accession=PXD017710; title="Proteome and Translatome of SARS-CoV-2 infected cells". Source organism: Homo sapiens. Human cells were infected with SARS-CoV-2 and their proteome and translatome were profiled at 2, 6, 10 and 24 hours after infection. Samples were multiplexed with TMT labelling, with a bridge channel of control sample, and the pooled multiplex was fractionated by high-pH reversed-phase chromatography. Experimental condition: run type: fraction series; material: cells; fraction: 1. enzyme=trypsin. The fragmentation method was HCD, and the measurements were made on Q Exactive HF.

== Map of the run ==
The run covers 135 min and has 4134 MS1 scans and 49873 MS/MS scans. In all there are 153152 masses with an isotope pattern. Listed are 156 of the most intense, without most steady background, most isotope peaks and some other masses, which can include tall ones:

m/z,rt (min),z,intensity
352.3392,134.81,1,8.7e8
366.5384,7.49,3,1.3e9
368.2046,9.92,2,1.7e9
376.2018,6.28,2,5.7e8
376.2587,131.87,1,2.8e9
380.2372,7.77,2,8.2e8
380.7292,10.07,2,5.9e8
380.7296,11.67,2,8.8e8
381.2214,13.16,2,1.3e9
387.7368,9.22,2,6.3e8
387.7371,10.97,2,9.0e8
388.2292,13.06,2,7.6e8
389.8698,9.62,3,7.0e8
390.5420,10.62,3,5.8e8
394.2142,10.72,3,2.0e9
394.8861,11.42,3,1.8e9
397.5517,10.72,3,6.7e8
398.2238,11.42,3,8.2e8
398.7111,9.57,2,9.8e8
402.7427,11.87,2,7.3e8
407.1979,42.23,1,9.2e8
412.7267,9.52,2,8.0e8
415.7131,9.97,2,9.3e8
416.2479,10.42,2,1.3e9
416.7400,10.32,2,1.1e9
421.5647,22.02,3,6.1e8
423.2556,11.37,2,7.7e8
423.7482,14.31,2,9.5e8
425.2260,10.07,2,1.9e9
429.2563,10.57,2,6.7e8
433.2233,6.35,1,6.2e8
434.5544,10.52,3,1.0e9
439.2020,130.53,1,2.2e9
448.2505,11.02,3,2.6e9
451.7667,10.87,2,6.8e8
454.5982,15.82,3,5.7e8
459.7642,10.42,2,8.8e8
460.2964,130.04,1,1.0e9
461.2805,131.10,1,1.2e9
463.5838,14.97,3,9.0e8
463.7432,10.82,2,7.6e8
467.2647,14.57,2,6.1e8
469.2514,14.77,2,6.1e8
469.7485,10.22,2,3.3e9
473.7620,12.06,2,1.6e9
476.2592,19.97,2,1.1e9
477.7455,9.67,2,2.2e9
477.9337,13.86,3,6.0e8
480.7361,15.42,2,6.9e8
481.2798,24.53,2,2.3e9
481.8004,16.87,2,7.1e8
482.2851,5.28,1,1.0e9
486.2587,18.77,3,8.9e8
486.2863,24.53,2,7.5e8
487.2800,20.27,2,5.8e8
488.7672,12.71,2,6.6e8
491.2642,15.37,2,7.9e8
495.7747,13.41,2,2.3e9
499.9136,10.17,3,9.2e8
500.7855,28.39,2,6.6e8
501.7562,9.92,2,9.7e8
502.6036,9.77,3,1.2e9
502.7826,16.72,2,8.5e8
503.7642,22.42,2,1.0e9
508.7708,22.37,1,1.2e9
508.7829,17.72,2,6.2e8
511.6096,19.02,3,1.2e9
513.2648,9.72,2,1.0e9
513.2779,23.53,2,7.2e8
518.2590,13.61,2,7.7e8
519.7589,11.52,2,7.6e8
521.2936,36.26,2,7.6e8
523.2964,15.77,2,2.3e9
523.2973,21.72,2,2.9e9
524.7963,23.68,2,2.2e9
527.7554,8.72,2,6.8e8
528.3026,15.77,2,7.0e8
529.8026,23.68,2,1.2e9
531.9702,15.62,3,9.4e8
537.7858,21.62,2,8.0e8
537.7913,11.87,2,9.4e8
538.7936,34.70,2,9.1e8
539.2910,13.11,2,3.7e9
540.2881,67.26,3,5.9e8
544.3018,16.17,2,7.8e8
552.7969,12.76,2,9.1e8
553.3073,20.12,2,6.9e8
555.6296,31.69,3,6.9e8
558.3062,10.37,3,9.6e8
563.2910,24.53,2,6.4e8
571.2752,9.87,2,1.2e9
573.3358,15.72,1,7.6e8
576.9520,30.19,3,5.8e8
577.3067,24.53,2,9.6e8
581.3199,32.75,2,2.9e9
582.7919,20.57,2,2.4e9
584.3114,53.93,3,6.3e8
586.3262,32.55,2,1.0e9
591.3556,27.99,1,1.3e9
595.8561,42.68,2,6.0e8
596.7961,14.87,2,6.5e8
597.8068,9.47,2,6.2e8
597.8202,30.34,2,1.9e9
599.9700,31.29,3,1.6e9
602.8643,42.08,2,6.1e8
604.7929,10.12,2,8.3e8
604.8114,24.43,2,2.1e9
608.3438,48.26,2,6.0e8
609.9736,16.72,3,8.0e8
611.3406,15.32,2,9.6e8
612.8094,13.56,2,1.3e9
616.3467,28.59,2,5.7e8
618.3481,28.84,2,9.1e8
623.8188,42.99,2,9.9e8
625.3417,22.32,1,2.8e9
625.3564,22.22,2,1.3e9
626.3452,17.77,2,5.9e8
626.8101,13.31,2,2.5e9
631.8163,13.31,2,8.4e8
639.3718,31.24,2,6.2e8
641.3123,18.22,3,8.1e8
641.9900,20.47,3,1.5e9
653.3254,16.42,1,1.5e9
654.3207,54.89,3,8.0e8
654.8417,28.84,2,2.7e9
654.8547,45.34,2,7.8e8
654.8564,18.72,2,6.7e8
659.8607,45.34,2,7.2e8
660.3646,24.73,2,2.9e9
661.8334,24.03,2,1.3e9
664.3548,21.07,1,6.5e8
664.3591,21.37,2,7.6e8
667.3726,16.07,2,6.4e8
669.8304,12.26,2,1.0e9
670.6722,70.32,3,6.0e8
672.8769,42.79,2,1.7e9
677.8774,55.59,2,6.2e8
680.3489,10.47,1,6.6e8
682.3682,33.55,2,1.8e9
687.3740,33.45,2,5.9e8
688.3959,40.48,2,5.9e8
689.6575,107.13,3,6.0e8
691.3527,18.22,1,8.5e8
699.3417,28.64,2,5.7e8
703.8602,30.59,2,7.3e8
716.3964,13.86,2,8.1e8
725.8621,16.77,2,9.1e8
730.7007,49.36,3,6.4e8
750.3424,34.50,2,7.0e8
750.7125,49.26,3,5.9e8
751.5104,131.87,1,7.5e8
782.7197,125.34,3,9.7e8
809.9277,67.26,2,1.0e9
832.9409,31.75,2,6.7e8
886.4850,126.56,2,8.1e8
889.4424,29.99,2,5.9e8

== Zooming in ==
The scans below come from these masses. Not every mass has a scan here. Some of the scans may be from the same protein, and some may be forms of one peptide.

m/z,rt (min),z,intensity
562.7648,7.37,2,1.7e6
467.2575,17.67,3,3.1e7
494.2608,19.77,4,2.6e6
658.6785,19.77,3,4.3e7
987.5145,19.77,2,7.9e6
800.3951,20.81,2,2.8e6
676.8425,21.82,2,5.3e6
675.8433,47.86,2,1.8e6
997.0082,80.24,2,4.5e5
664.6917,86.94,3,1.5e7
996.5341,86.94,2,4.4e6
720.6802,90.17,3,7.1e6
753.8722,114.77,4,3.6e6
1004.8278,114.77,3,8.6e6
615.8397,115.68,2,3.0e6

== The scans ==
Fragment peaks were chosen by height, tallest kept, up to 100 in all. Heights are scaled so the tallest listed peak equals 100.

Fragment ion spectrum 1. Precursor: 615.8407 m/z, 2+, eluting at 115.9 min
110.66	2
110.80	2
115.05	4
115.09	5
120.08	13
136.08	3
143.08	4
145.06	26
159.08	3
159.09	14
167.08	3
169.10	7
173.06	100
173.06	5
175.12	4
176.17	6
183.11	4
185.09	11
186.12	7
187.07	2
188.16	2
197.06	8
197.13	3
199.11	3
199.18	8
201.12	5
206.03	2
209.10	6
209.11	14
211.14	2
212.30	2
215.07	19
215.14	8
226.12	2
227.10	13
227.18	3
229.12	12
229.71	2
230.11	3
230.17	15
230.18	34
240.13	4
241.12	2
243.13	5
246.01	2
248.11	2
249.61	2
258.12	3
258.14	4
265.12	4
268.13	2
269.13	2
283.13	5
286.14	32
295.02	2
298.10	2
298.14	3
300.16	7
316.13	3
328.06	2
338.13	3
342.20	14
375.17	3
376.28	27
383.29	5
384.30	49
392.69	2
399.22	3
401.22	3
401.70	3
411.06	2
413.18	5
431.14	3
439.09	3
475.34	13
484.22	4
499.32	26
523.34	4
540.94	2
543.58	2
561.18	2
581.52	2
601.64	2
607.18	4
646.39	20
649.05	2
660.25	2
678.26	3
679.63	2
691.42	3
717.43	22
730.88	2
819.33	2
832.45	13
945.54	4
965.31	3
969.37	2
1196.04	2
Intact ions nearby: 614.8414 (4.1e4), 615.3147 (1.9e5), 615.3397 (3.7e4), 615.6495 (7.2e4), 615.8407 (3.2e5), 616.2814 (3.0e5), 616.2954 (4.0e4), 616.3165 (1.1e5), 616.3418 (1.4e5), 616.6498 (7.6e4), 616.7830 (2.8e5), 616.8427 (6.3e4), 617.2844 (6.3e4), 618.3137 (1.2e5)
Labelled peaks: no assignments
Rank 1: no confident match

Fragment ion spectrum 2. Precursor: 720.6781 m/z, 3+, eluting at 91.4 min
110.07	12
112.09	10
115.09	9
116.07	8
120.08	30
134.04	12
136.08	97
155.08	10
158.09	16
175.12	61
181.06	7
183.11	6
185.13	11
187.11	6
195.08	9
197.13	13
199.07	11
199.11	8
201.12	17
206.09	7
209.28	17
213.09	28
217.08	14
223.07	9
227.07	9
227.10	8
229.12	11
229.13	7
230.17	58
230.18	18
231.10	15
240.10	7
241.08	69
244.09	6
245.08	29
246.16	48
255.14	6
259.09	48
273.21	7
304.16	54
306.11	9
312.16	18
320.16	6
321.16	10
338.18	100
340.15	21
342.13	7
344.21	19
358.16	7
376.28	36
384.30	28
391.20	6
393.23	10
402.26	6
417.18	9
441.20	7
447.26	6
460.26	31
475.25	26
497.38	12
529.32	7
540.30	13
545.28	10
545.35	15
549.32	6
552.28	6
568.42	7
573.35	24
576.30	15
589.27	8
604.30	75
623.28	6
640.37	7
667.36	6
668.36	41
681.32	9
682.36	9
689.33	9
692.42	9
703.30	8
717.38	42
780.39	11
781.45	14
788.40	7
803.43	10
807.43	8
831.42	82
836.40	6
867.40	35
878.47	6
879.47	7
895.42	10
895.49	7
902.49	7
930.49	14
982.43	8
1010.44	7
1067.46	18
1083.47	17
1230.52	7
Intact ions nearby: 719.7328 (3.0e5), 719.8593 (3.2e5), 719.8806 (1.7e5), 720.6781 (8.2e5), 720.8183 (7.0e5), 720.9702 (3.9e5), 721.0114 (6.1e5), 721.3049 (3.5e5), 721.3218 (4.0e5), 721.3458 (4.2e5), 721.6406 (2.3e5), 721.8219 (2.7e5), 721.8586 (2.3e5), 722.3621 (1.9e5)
Labelled peaks: 175.12 -> y1 | 338.18 -> y2 | 552.28 -> y4 | 681.32 -> y5 | 780.39 -> y6 | 895.42 -> y7 | 1010.44 -> y8 | 1067.46 -> y9 | 1230.52 -> y10 | 344.21 -> b1 | 475.25 -> b2 | 604.30 -> b3 | 717.38 -> b4 | 831.42 -> b5 | 930.49 -> b6 | 158.09 -> y1-NH3 | 321.16 -> y2-NH3 | 447.26 -> a2 | 576.30 -> a3 | 803.43 -> a5 | 902.49 -> a6 | 320.16 -> internal-VYG | 112.09 -> immonium R-NH3 | 136.08 -> immonium Y | 230.17 -> cleaved tag
Rank 1: [TMT6plex]-NMELNVYGDDVEVDYR
Confidence: very strong

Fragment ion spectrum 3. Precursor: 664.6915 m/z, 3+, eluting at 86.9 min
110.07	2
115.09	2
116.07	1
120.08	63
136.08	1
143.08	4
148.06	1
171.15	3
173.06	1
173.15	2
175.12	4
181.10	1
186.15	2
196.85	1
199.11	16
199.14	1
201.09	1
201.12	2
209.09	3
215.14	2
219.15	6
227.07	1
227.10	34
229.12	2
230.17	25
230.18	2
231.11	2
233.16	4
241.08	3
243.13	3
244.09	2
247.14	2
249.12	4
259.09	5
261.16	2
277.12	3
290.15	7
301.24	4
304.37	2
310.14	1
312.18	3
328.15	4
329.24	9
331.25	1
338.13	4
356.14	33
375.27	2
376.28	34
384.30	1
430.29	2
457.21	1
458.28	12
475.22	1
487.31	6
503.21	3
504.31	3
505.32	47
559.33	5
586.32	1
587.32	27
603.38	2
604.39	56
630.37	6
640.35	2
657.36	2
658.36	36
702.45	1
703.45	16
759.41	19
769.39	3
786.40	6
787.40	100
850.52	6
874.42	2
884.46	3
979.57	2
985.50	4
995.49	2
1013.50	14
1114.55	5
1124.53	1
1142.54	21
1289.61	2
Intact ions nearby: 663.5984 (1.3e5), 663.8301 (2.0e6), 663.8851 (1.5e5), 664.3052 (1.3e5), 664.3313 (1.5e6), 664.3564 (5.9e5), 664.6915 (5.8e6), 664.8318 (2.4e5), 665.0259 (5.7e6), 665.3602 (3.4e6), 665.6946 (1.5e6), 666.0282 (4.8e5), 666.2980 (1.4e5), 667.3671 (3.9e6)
Labelled peaks: 376.28 -> y1 | 505.32 -> y2 | 604.39 -> y3 | 703.45 -> y4 | 850.52 -> y5 | 979.57 -> y6 | 329.24 -> b1 | 458.28 -> b2 | 587.32 -> b3 | 658.36 -> b4 | 787.40 -> b5 | 884.46 -> b6 | 1013.50 -> b7 | 1142.54 -> b8 | 1289.61 -> b9 | 487.31 -> y2-H2O | 640.35 -> b4-H2O | 769.39 -> b5-H2O | 995.49 -> b7-H2O | 1124.53 -> b8-H2O | 301.24 -> a1 | 430.29 -> a2 | 559.33 -> a3 | 630.37 -> a4 | 759.41 -> a5 | 985.50 -> a7 | 1114.55 -> a8 | 171.15 -> internal-VV-CO | 199.11 -> internal-EP-CO | 199.14 -> internal-VV | 201.09 -> internal-EA | 201.12 -> internal-VE-CO | 209.09 -> internal-EP-H2O | 219.15 -> internal-FV-CO | 227.10 -> internal-EP | 229.12 -> internal-VE | 241.08 -> internal-EE-H2O | 247.14 -> internal-FV | 249.12 -> internal-EF-CO | 259.09 -> internal-EE | 277.12 -> internal-EF | 338.13 -> internal-EPE-H2O | 356.14 -> internal-EPE | 503.21 -> internal-PEEF | 120.08 -> immonium F | 230.17 -> cleaved tag
Rank 1: [TMT6plex]-VEEAEPEEFVVEK[TMT6plex]
Confidence: very strong

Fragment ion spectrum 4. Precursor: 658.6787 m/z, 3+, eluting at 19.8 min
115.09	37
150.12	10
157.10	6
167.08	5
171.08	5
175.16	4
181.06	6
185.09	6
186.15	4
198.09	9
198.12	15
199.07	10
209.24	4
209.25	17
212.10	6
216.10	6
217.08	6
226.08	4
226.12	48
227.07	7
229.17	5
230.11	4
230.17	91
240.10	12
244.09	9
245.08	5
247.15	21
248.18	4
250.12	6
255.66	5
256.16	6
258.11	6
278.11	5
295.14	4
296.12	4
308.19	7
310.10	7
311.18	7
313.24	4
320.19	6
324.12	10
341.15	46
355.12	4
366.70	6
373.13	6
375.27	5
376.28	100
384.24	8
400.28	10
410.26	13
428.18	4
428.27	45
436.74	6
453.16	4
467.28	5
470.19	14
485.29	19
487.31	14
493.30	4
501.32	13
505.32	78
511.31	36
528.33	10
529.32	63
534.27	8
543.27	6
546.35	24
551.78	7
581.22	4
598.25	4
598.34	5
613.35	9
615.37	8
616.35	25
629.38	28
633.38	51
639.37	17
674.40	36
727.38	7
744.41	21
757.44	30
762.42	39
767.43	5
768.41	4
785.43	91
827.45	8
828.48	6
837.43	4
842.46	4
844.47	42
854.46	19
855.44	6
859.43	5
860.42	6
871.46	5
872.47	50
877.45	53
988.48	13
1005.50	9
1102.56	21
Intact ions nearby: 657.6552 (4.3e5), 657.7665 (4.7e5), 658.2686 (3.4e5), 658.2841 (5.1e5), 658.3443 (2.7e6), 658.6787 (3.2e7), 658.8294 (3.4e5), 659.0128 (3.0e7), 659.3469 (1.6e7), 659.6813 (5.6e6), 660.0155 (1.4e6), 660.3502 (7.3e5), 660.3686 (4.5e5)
Labelled peaks: 376.28 -> y1 | 505.32 -> y2 | 633.38 -> y3 | 762.42 -> y4 | 877.45 -> y5 | 1005.50 -> y6 | 1102.56 -> y7 | 551.78 -> y7(2+) | 428.27 -> b2 | 529.32 -> b3 | 785.43 -> b5 | 872.47 -> b6 | 487.31 -> y2-H2O | 615.37 -> y3-H2O | 616.35 -> y3-NH3 | 308.19 -> y3-H2O(2+) | 744.41 -> y4-H2O | 859.43 -> y5-H2O | 860.42 -> y5-NH3 | 988.48 -> y6-NH3 | 543.27 -> y7-NH3(2+) | 410.26 -> b2-H2O | 511.31 -> b3-H2O | 639.37 -> b4-H2O | 767.43 -> b5-H2O | 768.41 -> b5-NH3 | 854.46 -> b6-H2O | 855.44 -> b6-NH3 | 400.28 -> a2 | 501.32 -> a3 | 757.44 -> a5 | 844.47 -> a6 | 157.10 -> internal-SP-CO | 167.08 -> internal-SP-H2O | 185.09 -> internal-SP | 198.09 -> internal-QS-H2O | 198.12 -> internal-PQ-CO | 212.10 -> internal-TQ-H2O | 216.10 -> internal-QS | 217.08 -> internal-DE-CO | 226.12 -> internal-PQ | 227.07 -> internal-DE-H2O | 230.11 -> internal-TQ | 240.10 -> internal-EQ-H2O | 244.09 -> internal-QD | 245.08 -> internal-DE | 258.11 -> internal-EQ | 341.15 -> internal-PQD | 355.12 -> internal-QDE-H2O | 373.13 -> internal-QDE | 428.18 -> internal-SPQD | 470.19 -> internal-PQDE | 598.25 -> internal-PQDEQ | 230.17 -> cleaved tag
Rank 1: [TMT6plex]-PTTQQSPQDEQEK[TMT6plex]
Confidence: very strong

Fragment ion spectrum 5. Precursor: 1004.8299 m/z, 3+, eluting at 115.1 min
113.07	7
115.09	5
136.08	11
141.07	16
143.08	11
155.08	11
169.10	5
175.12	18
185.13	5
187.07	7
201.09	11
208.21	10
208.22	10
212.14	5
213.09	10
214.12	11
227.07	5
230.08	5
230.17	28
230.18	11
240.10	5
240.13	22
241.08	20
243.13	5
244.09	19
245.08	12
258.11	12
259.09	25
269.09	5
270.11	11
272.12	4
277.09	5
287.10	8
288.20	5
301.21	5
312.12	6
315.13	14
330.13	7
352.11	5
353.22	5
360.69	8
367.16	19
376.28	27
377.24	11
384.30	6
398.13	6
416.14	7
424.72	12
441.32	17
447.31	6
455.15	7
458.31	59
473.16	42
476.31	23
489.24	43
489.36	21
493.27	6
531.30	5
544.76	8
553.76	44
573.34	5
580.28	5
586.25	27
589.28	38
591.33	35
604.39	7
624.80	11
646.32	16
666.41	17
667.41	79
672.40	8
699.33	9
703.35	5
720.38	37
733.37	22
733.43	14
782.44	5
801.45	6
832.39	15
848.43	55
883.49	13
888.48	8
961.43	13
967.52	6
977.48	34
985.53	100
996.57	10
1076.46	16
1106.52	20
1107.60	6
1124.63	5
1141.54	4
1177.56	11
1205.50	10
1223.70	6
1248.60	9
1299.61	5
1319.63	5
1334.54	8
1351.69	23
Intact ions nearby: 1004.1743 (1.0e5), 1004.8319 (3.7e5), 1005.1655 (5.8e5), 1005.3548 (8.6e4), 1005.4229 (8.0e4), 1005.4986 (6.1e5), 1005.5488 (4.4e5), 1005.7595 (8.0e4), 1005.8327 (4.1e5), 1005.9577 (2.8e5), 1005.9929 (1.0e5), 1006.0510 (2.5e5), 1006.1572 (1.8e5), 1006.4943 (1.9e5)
Labelled peaks: 175.12 -> y1 | 288.20 -> y2 | 458.31 -> y4 | 573.34 -> y5 | 672.40 -> y6 | 801.45 -> y7 | 888.48 -> y8 | 985.53 -> y9 | 493.27 -> y9(2+) | 1351.69 -> y13 | 377.24 -> b1 | 476.31 -> b2 | 591.33 -> b3 | 720.38 -> b4 | 848.43 -> b5 | 977.48 -> b6 | 1106.52 -> b7 | 1177.56 -> b8 | 1248.60 -> b9 | 1319.63 -> b10 | 967.52 -> y9-H2O | 214.12 -> internal-AAA | 270.11 -> internal-GPD | 272.12 -> internal-EAA | 312.12 -> internal-EEA-H2O | 330.13 -> internal-EEA | 367.16 -> internal-PGPD | 230.17 -> cleaved tag
Rank 1: [TMT6plex]-FVDEQEEAAAAAAEPGPDPSEVDGLLR
Confidence: very strong

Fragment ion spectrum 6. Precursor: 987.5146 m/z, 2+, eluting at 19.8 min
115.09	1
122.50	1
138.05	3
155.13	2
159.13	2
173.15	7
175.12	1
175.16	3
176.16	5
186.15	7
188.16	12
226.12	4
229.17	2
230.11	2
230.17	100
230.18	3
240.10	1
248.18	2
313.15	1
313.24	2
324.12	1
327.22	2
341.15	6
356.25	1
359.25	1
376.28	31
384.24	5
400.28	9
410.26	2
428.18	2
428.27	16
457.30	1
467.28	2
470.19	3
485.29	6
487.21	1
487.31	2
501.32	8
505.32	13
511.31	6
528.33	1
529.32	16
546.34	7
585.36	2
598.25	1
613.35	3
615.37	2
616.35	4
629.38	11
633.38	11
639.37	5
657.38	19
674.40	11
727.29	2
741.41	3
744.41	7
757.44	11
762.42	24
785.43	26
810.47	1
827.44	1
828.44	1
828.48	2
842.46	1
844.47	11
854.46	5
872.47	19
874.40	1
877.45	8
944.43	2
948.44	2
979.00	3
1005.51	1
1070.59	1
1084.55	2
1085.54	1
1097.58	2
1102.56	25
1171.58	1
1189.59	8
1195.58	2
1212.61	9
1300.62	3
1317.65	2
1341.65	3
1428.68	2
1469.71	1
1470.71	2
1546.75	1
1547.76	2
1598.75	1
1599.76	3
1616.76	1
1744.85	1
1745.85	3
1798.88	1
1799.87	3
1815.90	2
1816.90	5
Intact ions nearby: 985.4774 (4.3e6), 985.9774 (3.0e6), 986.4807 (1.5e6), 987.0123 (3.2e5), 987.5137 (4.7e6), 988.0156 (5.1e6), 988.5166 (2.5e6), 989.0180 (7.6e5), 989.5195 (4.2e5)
Same neutral mass as scan 4, at another charge and at about the same time. Recurring here: scan 4's b6, y1, y2, y3, y4, y5, y6 and y7.
Labelled peaks: 376.28 -> y1 | 505.32 -> y2 | 633.38 -> y3 | 762.42 -> y4 | 877.45 -> y5 | 1005.51 -> y6 | 1102.56 -> y7 | 1189.59 -> y8 | 1317.65 -> y9 | 1546.75 -> y11 | 327.22 -> b1 | 428.27 -> b2 | 529.32 -> b3 | 657.38 -> b4 | 785.43 -> b5 | 872.47 -> b6 | 1097.58 -> b8 | 1212.61 -> b9 | 1341.65 -> b10 | 1469.71 -> b11 | 1598.75 -> b12 | 359.25 -> y1-NH3 | 487.31 -> y2-H2O | 615.37 -> y3-H2O | 616.35 -> y3-NH3 | 744.41 -> y4-H2O | 1084.55 -> y7-H2O | 1085.54 -> y7-NH3 | 1171.58 -> y8-H2O | 1300.62 -> y9-NH3 | 1428.68 -> y10-NH3 | 410.26 -> b2-H2O | 511.31 -> b3-H2O | 639.37 -> b4-H2O | 854.46 -> b6-H2O | 1195.58 -> b9-NH3 | 400.28 -> a2 | 501.32 -> a3 | 629.38 -> a4 | 757.44 -> a5 | 844.47 -> a6 | 979.00 -> precursor-NH3(2+) | 226.12 -> internal-PQ | 230.11 -> internal-TQ | 313.15 -> internal-QSP | 341.15 -> internal-PQD | 428.18 -> internal-SPQD | 470.19 -> internal-PQDE | 598.25 -> internal-PQDEQ | 727.29 -> internal-PQDEQE | 230.17 -> cleaved tag | 1470.71 -> b11 13C | 1547.76 -> y11 13C
Rank 1: [TMT6plex]-PTTQQSPQDEQEK[TMT6plex]
Confidence: very strong

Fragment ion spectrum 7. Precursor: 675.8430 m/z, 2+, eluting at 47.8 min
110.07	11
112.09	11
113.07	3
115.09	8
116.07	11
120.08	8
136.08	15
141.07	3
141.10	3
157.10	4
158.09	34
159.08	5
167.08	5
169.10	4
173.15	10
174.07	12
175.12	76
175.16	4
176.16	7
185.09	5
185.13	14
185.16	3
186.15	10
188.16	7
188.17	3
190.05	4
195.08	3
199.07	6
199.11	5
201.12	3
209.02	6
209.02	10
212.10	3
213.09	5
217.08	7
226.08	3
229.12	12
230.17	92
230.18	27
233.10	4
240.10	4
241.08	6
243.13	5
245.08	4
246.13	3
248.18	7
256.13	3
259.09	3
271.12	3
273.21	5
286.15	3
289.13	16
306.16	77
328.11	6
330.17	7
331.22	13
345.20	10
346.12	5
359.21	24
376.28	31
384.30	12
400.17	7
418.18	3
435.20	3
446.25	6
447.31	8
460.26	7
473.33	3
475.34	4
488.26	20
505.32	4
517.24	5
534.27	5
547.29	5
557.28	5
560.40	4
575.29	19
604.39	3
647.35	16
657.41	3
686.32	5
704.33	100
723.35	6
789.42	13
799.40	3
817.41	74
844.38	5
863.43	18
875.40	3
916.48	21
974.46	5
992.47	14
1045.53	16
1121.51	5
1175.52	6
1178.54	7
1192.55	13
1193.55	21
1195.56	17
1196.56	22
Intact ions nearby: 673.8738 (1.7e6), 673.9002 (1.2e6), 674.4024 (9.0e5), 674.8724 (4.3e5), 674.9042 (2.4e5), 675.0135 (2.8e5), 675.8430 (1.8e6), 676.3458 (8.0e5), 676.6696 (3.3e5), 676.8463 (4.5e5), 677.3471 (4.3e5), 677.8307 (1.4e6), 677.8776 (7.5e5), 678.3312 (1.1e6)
Labelled peaks: 175.12 -> y1 | 306.16 -> y2 | 435.20 -> y3 | 534.27 -> y4 | 647.35 -> y5 | 863.43 -> y7 | 992.47 -> y8 | 359.21 -> b1 | 488.26 -> b2 | 575.29 -> b3 | 704.33 -> b4 | 817.41 -> b5 | 916.48 -> b6 | 1045.53 -> b7 | 158.09 -> y1-NH3 | 289.13 -> y2-NH3 | 418.18 -> y3-NH3 | 517.24 -> y4-NH3 | 974.46 -> y8-H2O | 557.28 -> b3-H2O | 686.32 -> b4-H2O | 799.40 -> b5-H2O | 331.22 -> a1 | 460.26 -> a2 | 547.29 -> a3 | 789.42 -> a5 | 199.07 -> internal-ES-H2O | 201.12 -> internal-VE-CO | 217.08 -> internal-ES | 229.12 -> internal-VE | 243.13 -> internal-EL | 328.11 -> internal-ESE-H2O | 330.17 -> internal-SEL | 346.12 -> internal-ESE | 112.09 -> immonium R-NH3 | 230.17 -> cleaved tag
Rank 1: [TMT6plex]-EESELVEMR
Confidence: very strong

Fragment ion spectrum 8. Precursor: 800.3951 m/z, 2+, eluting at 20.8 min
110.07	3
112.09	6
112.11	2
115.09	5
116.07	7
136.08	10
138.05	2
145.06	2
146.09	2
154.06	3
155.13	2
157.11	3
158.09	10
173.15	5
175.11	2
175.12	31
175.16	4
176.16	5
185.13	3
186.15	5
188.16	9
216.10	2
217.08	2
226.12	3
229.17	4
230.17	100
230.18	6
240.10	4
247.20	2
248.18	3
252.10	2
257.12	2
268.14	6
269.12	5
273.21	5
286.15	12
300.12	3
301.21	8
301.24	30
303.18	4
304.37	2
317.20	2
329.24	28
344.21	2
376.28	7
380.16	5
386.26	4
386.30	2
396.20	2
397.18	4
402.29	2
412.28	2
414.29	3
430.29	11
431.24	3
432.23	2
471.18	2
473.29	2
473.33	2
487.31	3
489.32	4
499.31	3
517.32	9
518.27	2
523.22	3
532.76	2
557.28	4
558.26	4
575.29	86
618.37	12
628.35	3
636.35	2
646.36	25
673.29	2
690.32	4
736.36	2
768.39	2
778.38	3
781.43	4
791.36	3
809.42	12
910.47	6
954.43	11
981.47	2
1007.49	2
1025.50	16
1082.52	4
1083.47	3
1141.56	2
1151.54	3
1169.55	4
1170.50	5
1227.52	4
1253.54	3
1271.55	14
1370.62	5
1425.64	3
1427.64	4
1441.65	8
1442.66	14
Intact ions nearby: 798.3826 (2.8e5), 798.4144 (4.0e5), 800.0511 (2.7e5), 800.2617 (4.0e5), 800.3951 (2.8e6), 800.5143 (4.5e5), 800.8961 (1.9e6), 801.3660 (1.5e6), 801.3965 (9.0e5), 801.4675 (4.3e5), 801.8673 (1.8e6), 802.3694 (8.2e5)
Labelled peaks: 175.12 -> y1 | 303.18 -> y2 | 431.24 -> y3 | 518.27 -> y4 | 575.29 -> y5 | 690.32 -> y6 | 791.36 -> y7 | 954.43 -> y8 | 1083.47 -> y9 | 1170.50 -> y10 | 1271.55 -> y11 | 329.24 -> b1 | 430.29 -> b2 | 517.32 -> b3 | 646.36 -> b4 | 809.42 -> b5 | 910.47 -> b6 | 1025.50 -> b7 | 1082.52 -> b8 | 1169.55 -> b9 | 157.11 -> y1-H2O | 158.09 -> y1-NH3 | 286.15 -> y2-NH3 | 557.28 -> y5-H2O | 558.26 -> y5-NH3 | 673.29 -> y6-NH3 | 1253.54 -> y11-H2O | 412.28 -> b2-H2O | 499.31 -> b3-H2O | 628.35 -> b4-H2O | 1007.49 -> b7-H2O | 1151.54 -> b9-H2O | 301.24 -> a1 | 402.29 -> a2 | 489.32 -> a3 | 618.37 -> a4 | 781.43 -> a5 | 1141.56 -> a9 | 145.06 -> internal-GS | 216.10 -> internal-SQ | 217.08 -> internal-SE | 257.12 -> internal-QQ | 112.09 -> immonium R-NH3 | 136.08 -> immonium Y | 230.17 -> cleaved tag
Rank 1: [TMT6plex]-VTSEYTDGSQQR
Confidence: very strong

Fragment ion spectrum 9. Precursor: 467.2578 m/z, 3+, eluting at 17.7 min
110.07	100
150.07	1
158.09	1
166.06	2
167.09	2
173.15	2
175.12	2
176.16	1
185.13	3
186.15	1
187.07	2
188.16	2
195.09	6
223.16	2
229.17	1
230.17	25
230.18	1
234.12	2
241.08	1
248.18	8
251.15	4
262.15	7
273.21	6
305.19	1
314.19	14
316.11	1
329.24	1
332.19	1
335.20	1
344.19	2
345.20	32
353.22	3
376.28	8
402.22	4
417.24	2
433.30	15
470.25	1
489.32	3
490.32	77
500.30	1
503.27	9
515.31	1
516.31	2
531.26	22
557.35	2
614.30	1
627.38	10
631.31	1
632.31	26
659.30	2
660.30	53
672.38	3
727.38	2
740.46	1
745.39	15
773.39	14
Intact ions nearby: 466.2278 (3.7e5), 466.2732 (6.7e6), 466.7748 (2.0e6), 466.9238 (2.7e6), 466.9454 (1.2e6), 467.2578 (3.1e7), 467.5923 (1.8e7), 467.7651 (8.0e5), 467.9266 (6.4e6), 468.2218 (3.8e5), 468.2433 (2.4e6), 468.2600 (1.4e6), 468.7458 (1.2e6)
Labelled peaks: 376.28 -> y1 | 433.30 -> y2 | 490.32 -> y3 | 627.38 -> y4 | 314.19 -> y4(2+) | 740.46 -> y5 | 345.20 -> b1 | 402.22 -> b2 | 531.26 -> b3 | 660.30 -> b4 | 773.39 -> b5 | 503.27 -> a3 | 632.31 -> a4 | 745.39 -> a5 | 167.09 -> internal-HG-CO | 187.07 -> internal-GE | 195.09 -> internal-HG | 223.16 -> internal-LH-CO | 251.15 -> internal-LH | 316.11 -> internal-GEE | 110.07 -> immonium H | 230.17 -> cleaved tag
Rank 1: [TMT6plex]-N[Deamidated]GEELHGGK[TMT6plex]
Confidence: very strong

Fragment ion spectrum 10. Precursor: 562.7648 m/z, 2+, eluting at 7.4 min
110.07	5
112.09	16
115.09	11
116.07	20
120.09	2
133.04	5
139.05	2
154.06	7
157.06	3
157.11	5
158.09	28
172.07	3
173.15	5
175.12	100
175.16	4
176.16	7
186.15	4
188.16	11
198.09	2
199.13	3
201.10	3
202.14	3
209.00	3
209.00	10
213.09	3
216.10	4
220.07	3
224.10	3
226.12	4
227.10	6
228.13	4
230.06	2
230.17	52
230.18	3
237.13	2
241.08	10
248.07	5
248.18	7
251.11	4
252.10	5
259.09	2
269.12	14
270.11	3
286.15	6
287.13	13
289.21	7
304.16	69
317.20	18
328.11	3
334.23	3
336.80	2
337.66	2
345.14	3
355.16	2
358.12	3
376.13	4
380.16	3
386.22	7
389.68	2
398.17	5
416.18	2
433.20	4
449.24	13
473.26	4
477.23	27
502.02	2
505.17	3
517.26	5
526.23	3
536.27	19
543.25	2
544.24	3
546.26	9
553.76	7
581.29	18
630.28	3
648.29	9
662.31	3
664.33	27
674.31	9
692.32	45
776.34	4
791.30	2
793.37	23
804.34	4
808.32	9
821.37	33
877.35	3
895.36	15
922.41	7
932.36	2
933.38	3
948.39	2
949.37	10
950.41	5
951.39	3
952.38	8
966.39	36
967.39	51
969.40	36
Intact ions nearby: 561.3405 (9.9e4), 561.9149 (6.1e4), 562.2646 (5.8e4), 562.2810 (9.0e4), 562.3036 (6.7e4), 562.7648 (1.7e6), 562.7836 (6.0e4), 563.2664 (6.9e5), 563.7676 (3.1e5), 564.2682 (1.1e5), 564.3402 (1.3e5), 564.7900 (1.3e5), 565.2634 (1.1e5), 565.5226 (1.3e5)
Labelled peaks: 175.12 -> y1 | 304.16 -> y2 | 433.20 -> y3 | 648.29 -> y5 | 808.32 -> y6 | 317.20 -> b1 | 477.23 -> b2 | 692.32 -> b4 | 821.37 -> b5 | 950.41 -> b6 | 157.11 -> y1-H2O | 158.09 -> y1-NH3 | 286.15 -> y2-H2O | 287.13 -> y2-NH3 | 416.18 -> y3-NH3 | 543.25 -> y4-H2O | 544.24 -> y4-NH3 | 630.28 -> y5-H2O | 791.30 -> y6-NH3 | 546.26 -> b3-H2O | 674.31 -> b4-H2O | 804.34 -> b5-NH3 | 933.38 -> b6-NH3 | 289.21 -> a1 | 449.24 -> a2 | 536.27 -> a3 | 664.33 -> a4 | 793.37 -> a5 | 922.41 -> a6 | 553.76 -> precursor-H2O(2+) | 198.09 -> internal-SQ-H2O | 216.10 -> internal-SQ | 220.07 -> internal-C[Carbamidomethyl]S-CO | 230.06 -> internal-C[Carbamidomethyl]S-H2O | 241.08 -> internal-EE-H2O | 248.07 -> internal-C[Carbamidomethyl]S | 259.09 -> internal-EE | 345.14 -> internal-SQE | 358.12 -> internal-C[Carbamidomethyl]SQ-H2O | 376.13 -> internal-C[Carbamidomethyl]SQ | 505.17 -> internal-C[Carbamidomethyl]SQE | 112.09 -> immonium R-NH3 | 133.04 -> immonium C(cam) | 230.17 -> cleaved tag
Rank 1: [TMT6plex]-SC[Carbamidomethyl]SQEER
Confidence: very strong

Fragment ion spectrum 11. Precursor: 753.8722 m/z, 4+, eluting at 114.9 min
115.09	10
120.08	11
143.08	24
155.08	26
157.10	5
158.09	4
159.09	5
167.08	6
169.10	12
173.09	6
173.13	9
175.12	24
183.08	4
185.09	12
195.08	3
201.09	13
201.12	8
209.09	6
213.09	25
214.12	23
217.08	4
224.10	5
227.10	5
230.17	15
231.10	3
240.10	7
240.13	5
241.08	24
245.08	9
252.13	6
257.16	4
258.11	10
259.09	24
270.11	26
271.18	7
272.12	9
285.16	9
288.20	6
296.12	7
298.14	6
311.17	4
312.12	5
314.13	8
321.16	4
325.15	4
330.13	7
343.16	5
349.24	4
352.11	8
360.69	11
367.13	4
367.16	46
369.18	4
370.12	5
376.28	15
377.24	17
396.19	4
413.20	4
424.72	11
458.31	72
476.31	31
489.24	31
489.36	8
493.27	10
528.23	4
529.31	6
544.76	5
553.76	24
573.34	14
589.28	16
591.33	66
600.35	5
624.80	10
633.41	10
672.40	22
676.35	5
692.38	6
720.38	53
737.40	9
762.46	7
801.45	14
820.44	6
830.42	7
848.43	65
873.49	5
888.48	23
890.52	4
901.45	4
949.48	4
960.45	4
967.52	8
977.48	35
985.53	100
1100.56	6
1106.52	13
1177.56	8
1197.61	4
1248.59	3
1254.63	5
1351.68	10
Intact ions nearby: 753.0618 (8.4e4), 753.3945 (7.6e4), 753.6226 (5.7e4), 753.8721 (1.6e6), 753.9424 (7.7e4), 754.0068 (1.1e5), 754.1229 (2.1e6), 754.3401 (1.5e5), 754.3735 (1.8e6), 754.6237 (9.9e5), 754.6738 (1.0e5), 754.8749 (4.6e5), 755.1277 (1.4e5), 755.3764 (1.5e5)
Same neutral mass as scan 5, in a different charge state and at about the same time. Shared peaks include scan 5's y4, y5, y6, y7, y8, y9, y9(2+) and y13.
Labelled peaks: 175.12 -> y1 | 288.20 -> y2 | 458.31 -> y4 | 573.34 -> y5 | 672.40 -> y6 | 801.45 -> y7 | 888.48 -> y8 | 985.53 -> y9 | 493.27 -> y9(2+) | 1100.56 -> y10 | 1197.61 -> y11 | 1254.63 -> y12 | 1351.68 -> y13 | 676.35 -> y13(2+) | 377.24 -> b1 | 476.31 -> b2 | 591.33 -> b3 | 720.38 -> b4 | 848.43 -> b5 | 977.48 -> b6 | 1106.52 -> b7 | 1177.56 -> b8 | 1248.59 -> b9 | 158.09 -> y1-NH3 | 271.18 -> y2-NH3 | 967.52 -> y9-H2O | 830.42 -> b5-H2O | 960.45 -> b6-NH3 | 349.24 -> a1 | 692.38 -> a4 | 820.44 -> a5 | 949.48 -> a6 | 115.09 -> internal-AA-CO | 143.08 -> internal-AA | 155.08 -> internal-PG | 157.10 -> internal-PS-CO | 167.08 -> internal-PS-H2O | 173.09 -> internal-EA-CO | 183.08 -> internal-EA-H2O | 185.09 -> internal-PS | 201.09 -> internal-EA | 209.09 -> internal-EP-H2O | 213.09 -> internal-PD | 214.12 -> internal-AAA | 217.08 -> internal-SE | 227.10 -> internal-EP | 231.10 -> internal-EE-CO | 240.10 -> internal-EQ-H2O | 241.08 -> internal-EE-H2O | 245.08 -> internal-DE | 252.13 -> internal-PGP | 258.11 -> internal-EQ | 259.09 -> internal-EE | 270.11 -> internal-GPD | 272.12 -> internal-EAA | 285.16 -> internal-AAAA | 296.12 -> internal-PSE-H2O | 298.14 -> internal-AEP | 312.12 -> internal-EEA-H2O | 314.13 -> internal-PSE | 330.13 -> internal-EEA | 343.16 -> internal-EAAA | 367.16 -> internal-PGPD | 369.18 -> internal-AAEP | 413.20 -> internal-PSEV | 528.23 -> internal-PSEVD | 120.08 -> immonium F | 230.17 -> cleaved tag
Rank 1: [TMT6plex]-FVDEQEEAAAAAAEPGPDPSEVDGLLR
Confidence: very strong

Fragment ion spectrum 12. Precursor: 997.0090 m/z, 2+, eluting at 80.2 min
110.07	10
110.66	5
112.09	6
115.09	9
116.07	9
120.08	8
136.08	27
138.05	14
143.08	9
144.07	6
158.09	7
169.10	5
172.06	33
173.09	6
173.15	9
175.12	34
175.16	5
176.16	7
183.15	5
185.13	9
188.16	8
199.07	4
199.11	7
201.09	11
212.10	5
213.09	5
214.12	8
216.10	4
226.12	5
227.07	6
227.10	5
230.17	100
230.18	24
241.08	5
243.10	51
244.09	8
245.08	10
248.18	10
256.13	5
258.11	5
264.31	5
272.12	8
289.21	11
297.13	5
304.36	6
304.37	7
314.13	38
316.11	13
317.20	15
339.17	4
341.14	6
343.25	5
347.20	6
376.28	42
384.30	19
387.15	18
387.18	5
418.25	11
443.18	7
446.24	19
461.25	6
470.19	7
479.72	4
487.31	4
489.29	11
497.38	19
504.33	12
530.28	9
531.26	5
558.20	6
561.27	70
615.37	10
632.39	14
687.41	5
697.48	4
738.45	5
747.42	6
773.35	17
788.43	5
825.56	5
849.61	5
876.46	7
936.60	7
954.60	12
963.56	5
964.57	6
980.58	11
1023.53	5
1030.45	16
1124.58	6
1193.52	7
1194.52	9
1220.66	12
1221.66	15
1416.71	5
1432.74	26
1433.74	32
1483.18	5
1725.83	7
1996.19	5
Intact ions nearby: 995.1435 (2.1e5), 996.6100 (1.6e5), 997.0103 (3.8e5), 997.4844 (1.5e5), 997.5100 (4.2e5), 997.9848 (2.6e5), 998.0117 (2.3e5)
Labelled peaks: 175.12 -> y1 | 347.20 -> y3 | 461.25 -> y4 | 687.41 -> y6 | 963.56 -> y8 | 1220.66 -> y10 | 1432.74 -> y12 | 317.20 -> b1 | 446.24 -> b2 | 561.27 -> b3 | 773.35 -> b5 | 1030.45 -> b7 | 1193.52 -> b8 | 158.09 -> y1-NH3 | 289.21 -> a1 | 418.25 -> a2 | 341.14 -> internal-PDQ | 470.19 -> internal-PDQQ[Deamidated] | 112.09 -> immonium R-NH3 | 136.08 -> immonium Y | 230.17 -> cleaved tag | 964.57 -> y8 13C | 1194.52 -> b8 13C | 1221.66 -> y10 13C | 1433.74 -> y12 13C
Rank 1: [TMT6plex]-SEDPDQQ[Deamidated]YLILNTAR
Confidence: moderate
Alternative assignments: [TMT6plex]-SEDPDQ[Deamidated]QYLILNTAR (very weak)
These differ only in where the modification sits.

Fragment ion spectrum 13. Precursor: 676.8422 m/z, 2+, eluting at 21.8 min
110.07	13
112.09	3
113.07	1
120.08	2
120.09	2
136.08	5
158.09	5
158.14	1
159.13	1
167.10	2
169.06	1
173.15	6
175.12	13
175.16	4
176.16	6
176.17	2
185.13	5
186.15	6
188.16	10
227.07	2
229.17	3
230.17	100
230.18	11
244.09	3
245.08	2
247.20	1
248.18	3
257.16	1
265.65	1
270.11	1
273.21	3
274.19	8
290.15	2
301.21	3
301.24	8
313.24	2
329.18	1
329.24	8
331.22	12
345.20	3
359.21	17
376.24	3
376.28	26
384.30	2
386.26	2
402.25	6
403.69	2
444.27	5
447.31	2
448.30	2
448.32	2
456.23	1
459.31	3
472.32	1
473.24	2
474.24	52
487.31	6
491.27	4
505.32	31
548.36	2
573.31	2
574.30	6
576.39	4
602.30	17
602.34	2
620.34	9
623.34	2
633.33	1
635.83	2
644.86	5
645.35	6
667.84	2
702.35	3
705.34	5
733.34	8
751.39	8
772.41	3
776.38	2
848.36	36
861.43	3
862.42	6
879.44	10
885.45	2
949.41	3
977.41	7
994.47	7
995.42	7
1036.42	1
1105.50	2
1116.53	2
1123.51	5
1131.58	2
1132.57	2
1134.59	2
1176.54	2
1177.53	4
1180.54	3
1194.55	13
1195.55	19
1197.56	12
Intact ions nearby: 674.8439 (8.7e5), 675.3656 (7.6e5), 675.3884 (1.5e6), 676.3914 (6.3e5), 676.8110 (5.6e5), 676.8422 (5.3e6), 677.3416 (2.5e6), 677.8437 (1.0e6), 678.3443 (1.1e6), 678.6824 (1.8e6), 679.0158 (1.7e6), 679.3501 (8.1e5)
Labelled peaks: 376.28 -> y1 | 505.32 -> y2 | 620.34 -> y3 | 751.39 -> y4 | 879.44 -> y5 | 994.47 -> y6 | 359.21 -> b1 | 474.24 -> b2 | 602.30 -> b3 | 733.34 -> b4 | 848.36 -> b5 | 977.41 -> b6 | 487.31 -> y2-H2O | 602.34 -> y3-H2O | 861.43 -> y5-H2O | 862.42 -> y5-NH3 | 456.23 -> b2-H2O | 331.22 -> a1 | 574.30 -> a3 | 705.34 -> a4 | 949.41 -> a6 | 667.84 -> precursor-H2O(2+) | 230.17 -> cleaved tag
Rank 1: [TMT6plex]-EDQMDEK[TMT6plex]
Confidence: very strong

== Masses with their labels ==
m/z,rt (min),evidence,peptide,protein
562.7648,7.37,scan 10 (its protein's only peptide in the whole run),[TMT6plex]-SC[Carbamidomethyl]SQEER,PMM2 (rests on one peptide)
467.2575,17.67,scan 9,[TMT6plex]-N[Deamidated]GEELHGGK[TMT6plex],VPS35
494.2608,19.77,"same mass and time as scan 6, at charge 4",[TMT6plex]-PTTQQSPQDEQEK[TMT6plex],VPS35
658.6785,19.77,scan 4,[TMT6plex]-PTTQQSPQDEQEK[TMT6plex],VPS35
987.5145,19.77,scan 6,[TMT6plex]-PTTQQSPQDEQEK[TMT6plex],VPS35
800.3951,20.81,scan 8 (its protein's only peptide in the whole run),[TMT6plex]-VTSEYTDGSQQR,MTUS1 (rests on one peptide)
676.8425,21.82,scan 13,[TMT6plex]-EDQMDEK[TMT6plex],PIGK
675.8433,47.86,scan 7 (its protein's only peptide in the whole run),[TMT6plex]-EESELVEMR,FPGT (rests on one peptide)
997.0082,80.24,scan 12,[TMT6plex]-SEDPDQQ[Deamidated]YLILNTAR (site uncertain),VPS35
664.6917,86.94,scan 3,[TMT6plex]-VEEAEPEEFVVEK[TMT6plex],CBX3
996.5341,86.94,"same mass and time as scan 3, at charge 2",[TMT6plex]-VEEAEPEEFVVEK[TMT6plex],CBX3
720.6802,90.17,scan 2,[TMT6plex]-NMELNVYGDDVEVDYR,PIGK
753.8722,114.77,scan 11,[TMT6plex]-FVDEQEEAAAAAAEPGPDPSEVDGLLR,ARPC5L
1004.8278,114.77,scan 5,[TMT6plex]-FVDEQEEAAAAAAEPGPDPSEVDGLLR,ARPC5L
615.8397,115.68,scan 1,unassigned,-

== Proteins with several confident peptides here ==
- Scans 2 and 13: 2 peptides of GPI-anchor transamidase (PIGK, Q92643). These scans cover residues 107-122 and 332-338 of its 395 residues.
- Scans 4, 6, 9 and 12: 3 peptides of Vacuolar protein sorting-associated protein 35 (VPS35, Q96QK1). These scans cover residues 2-14, 500-514 and 686-694 of its 796 residues.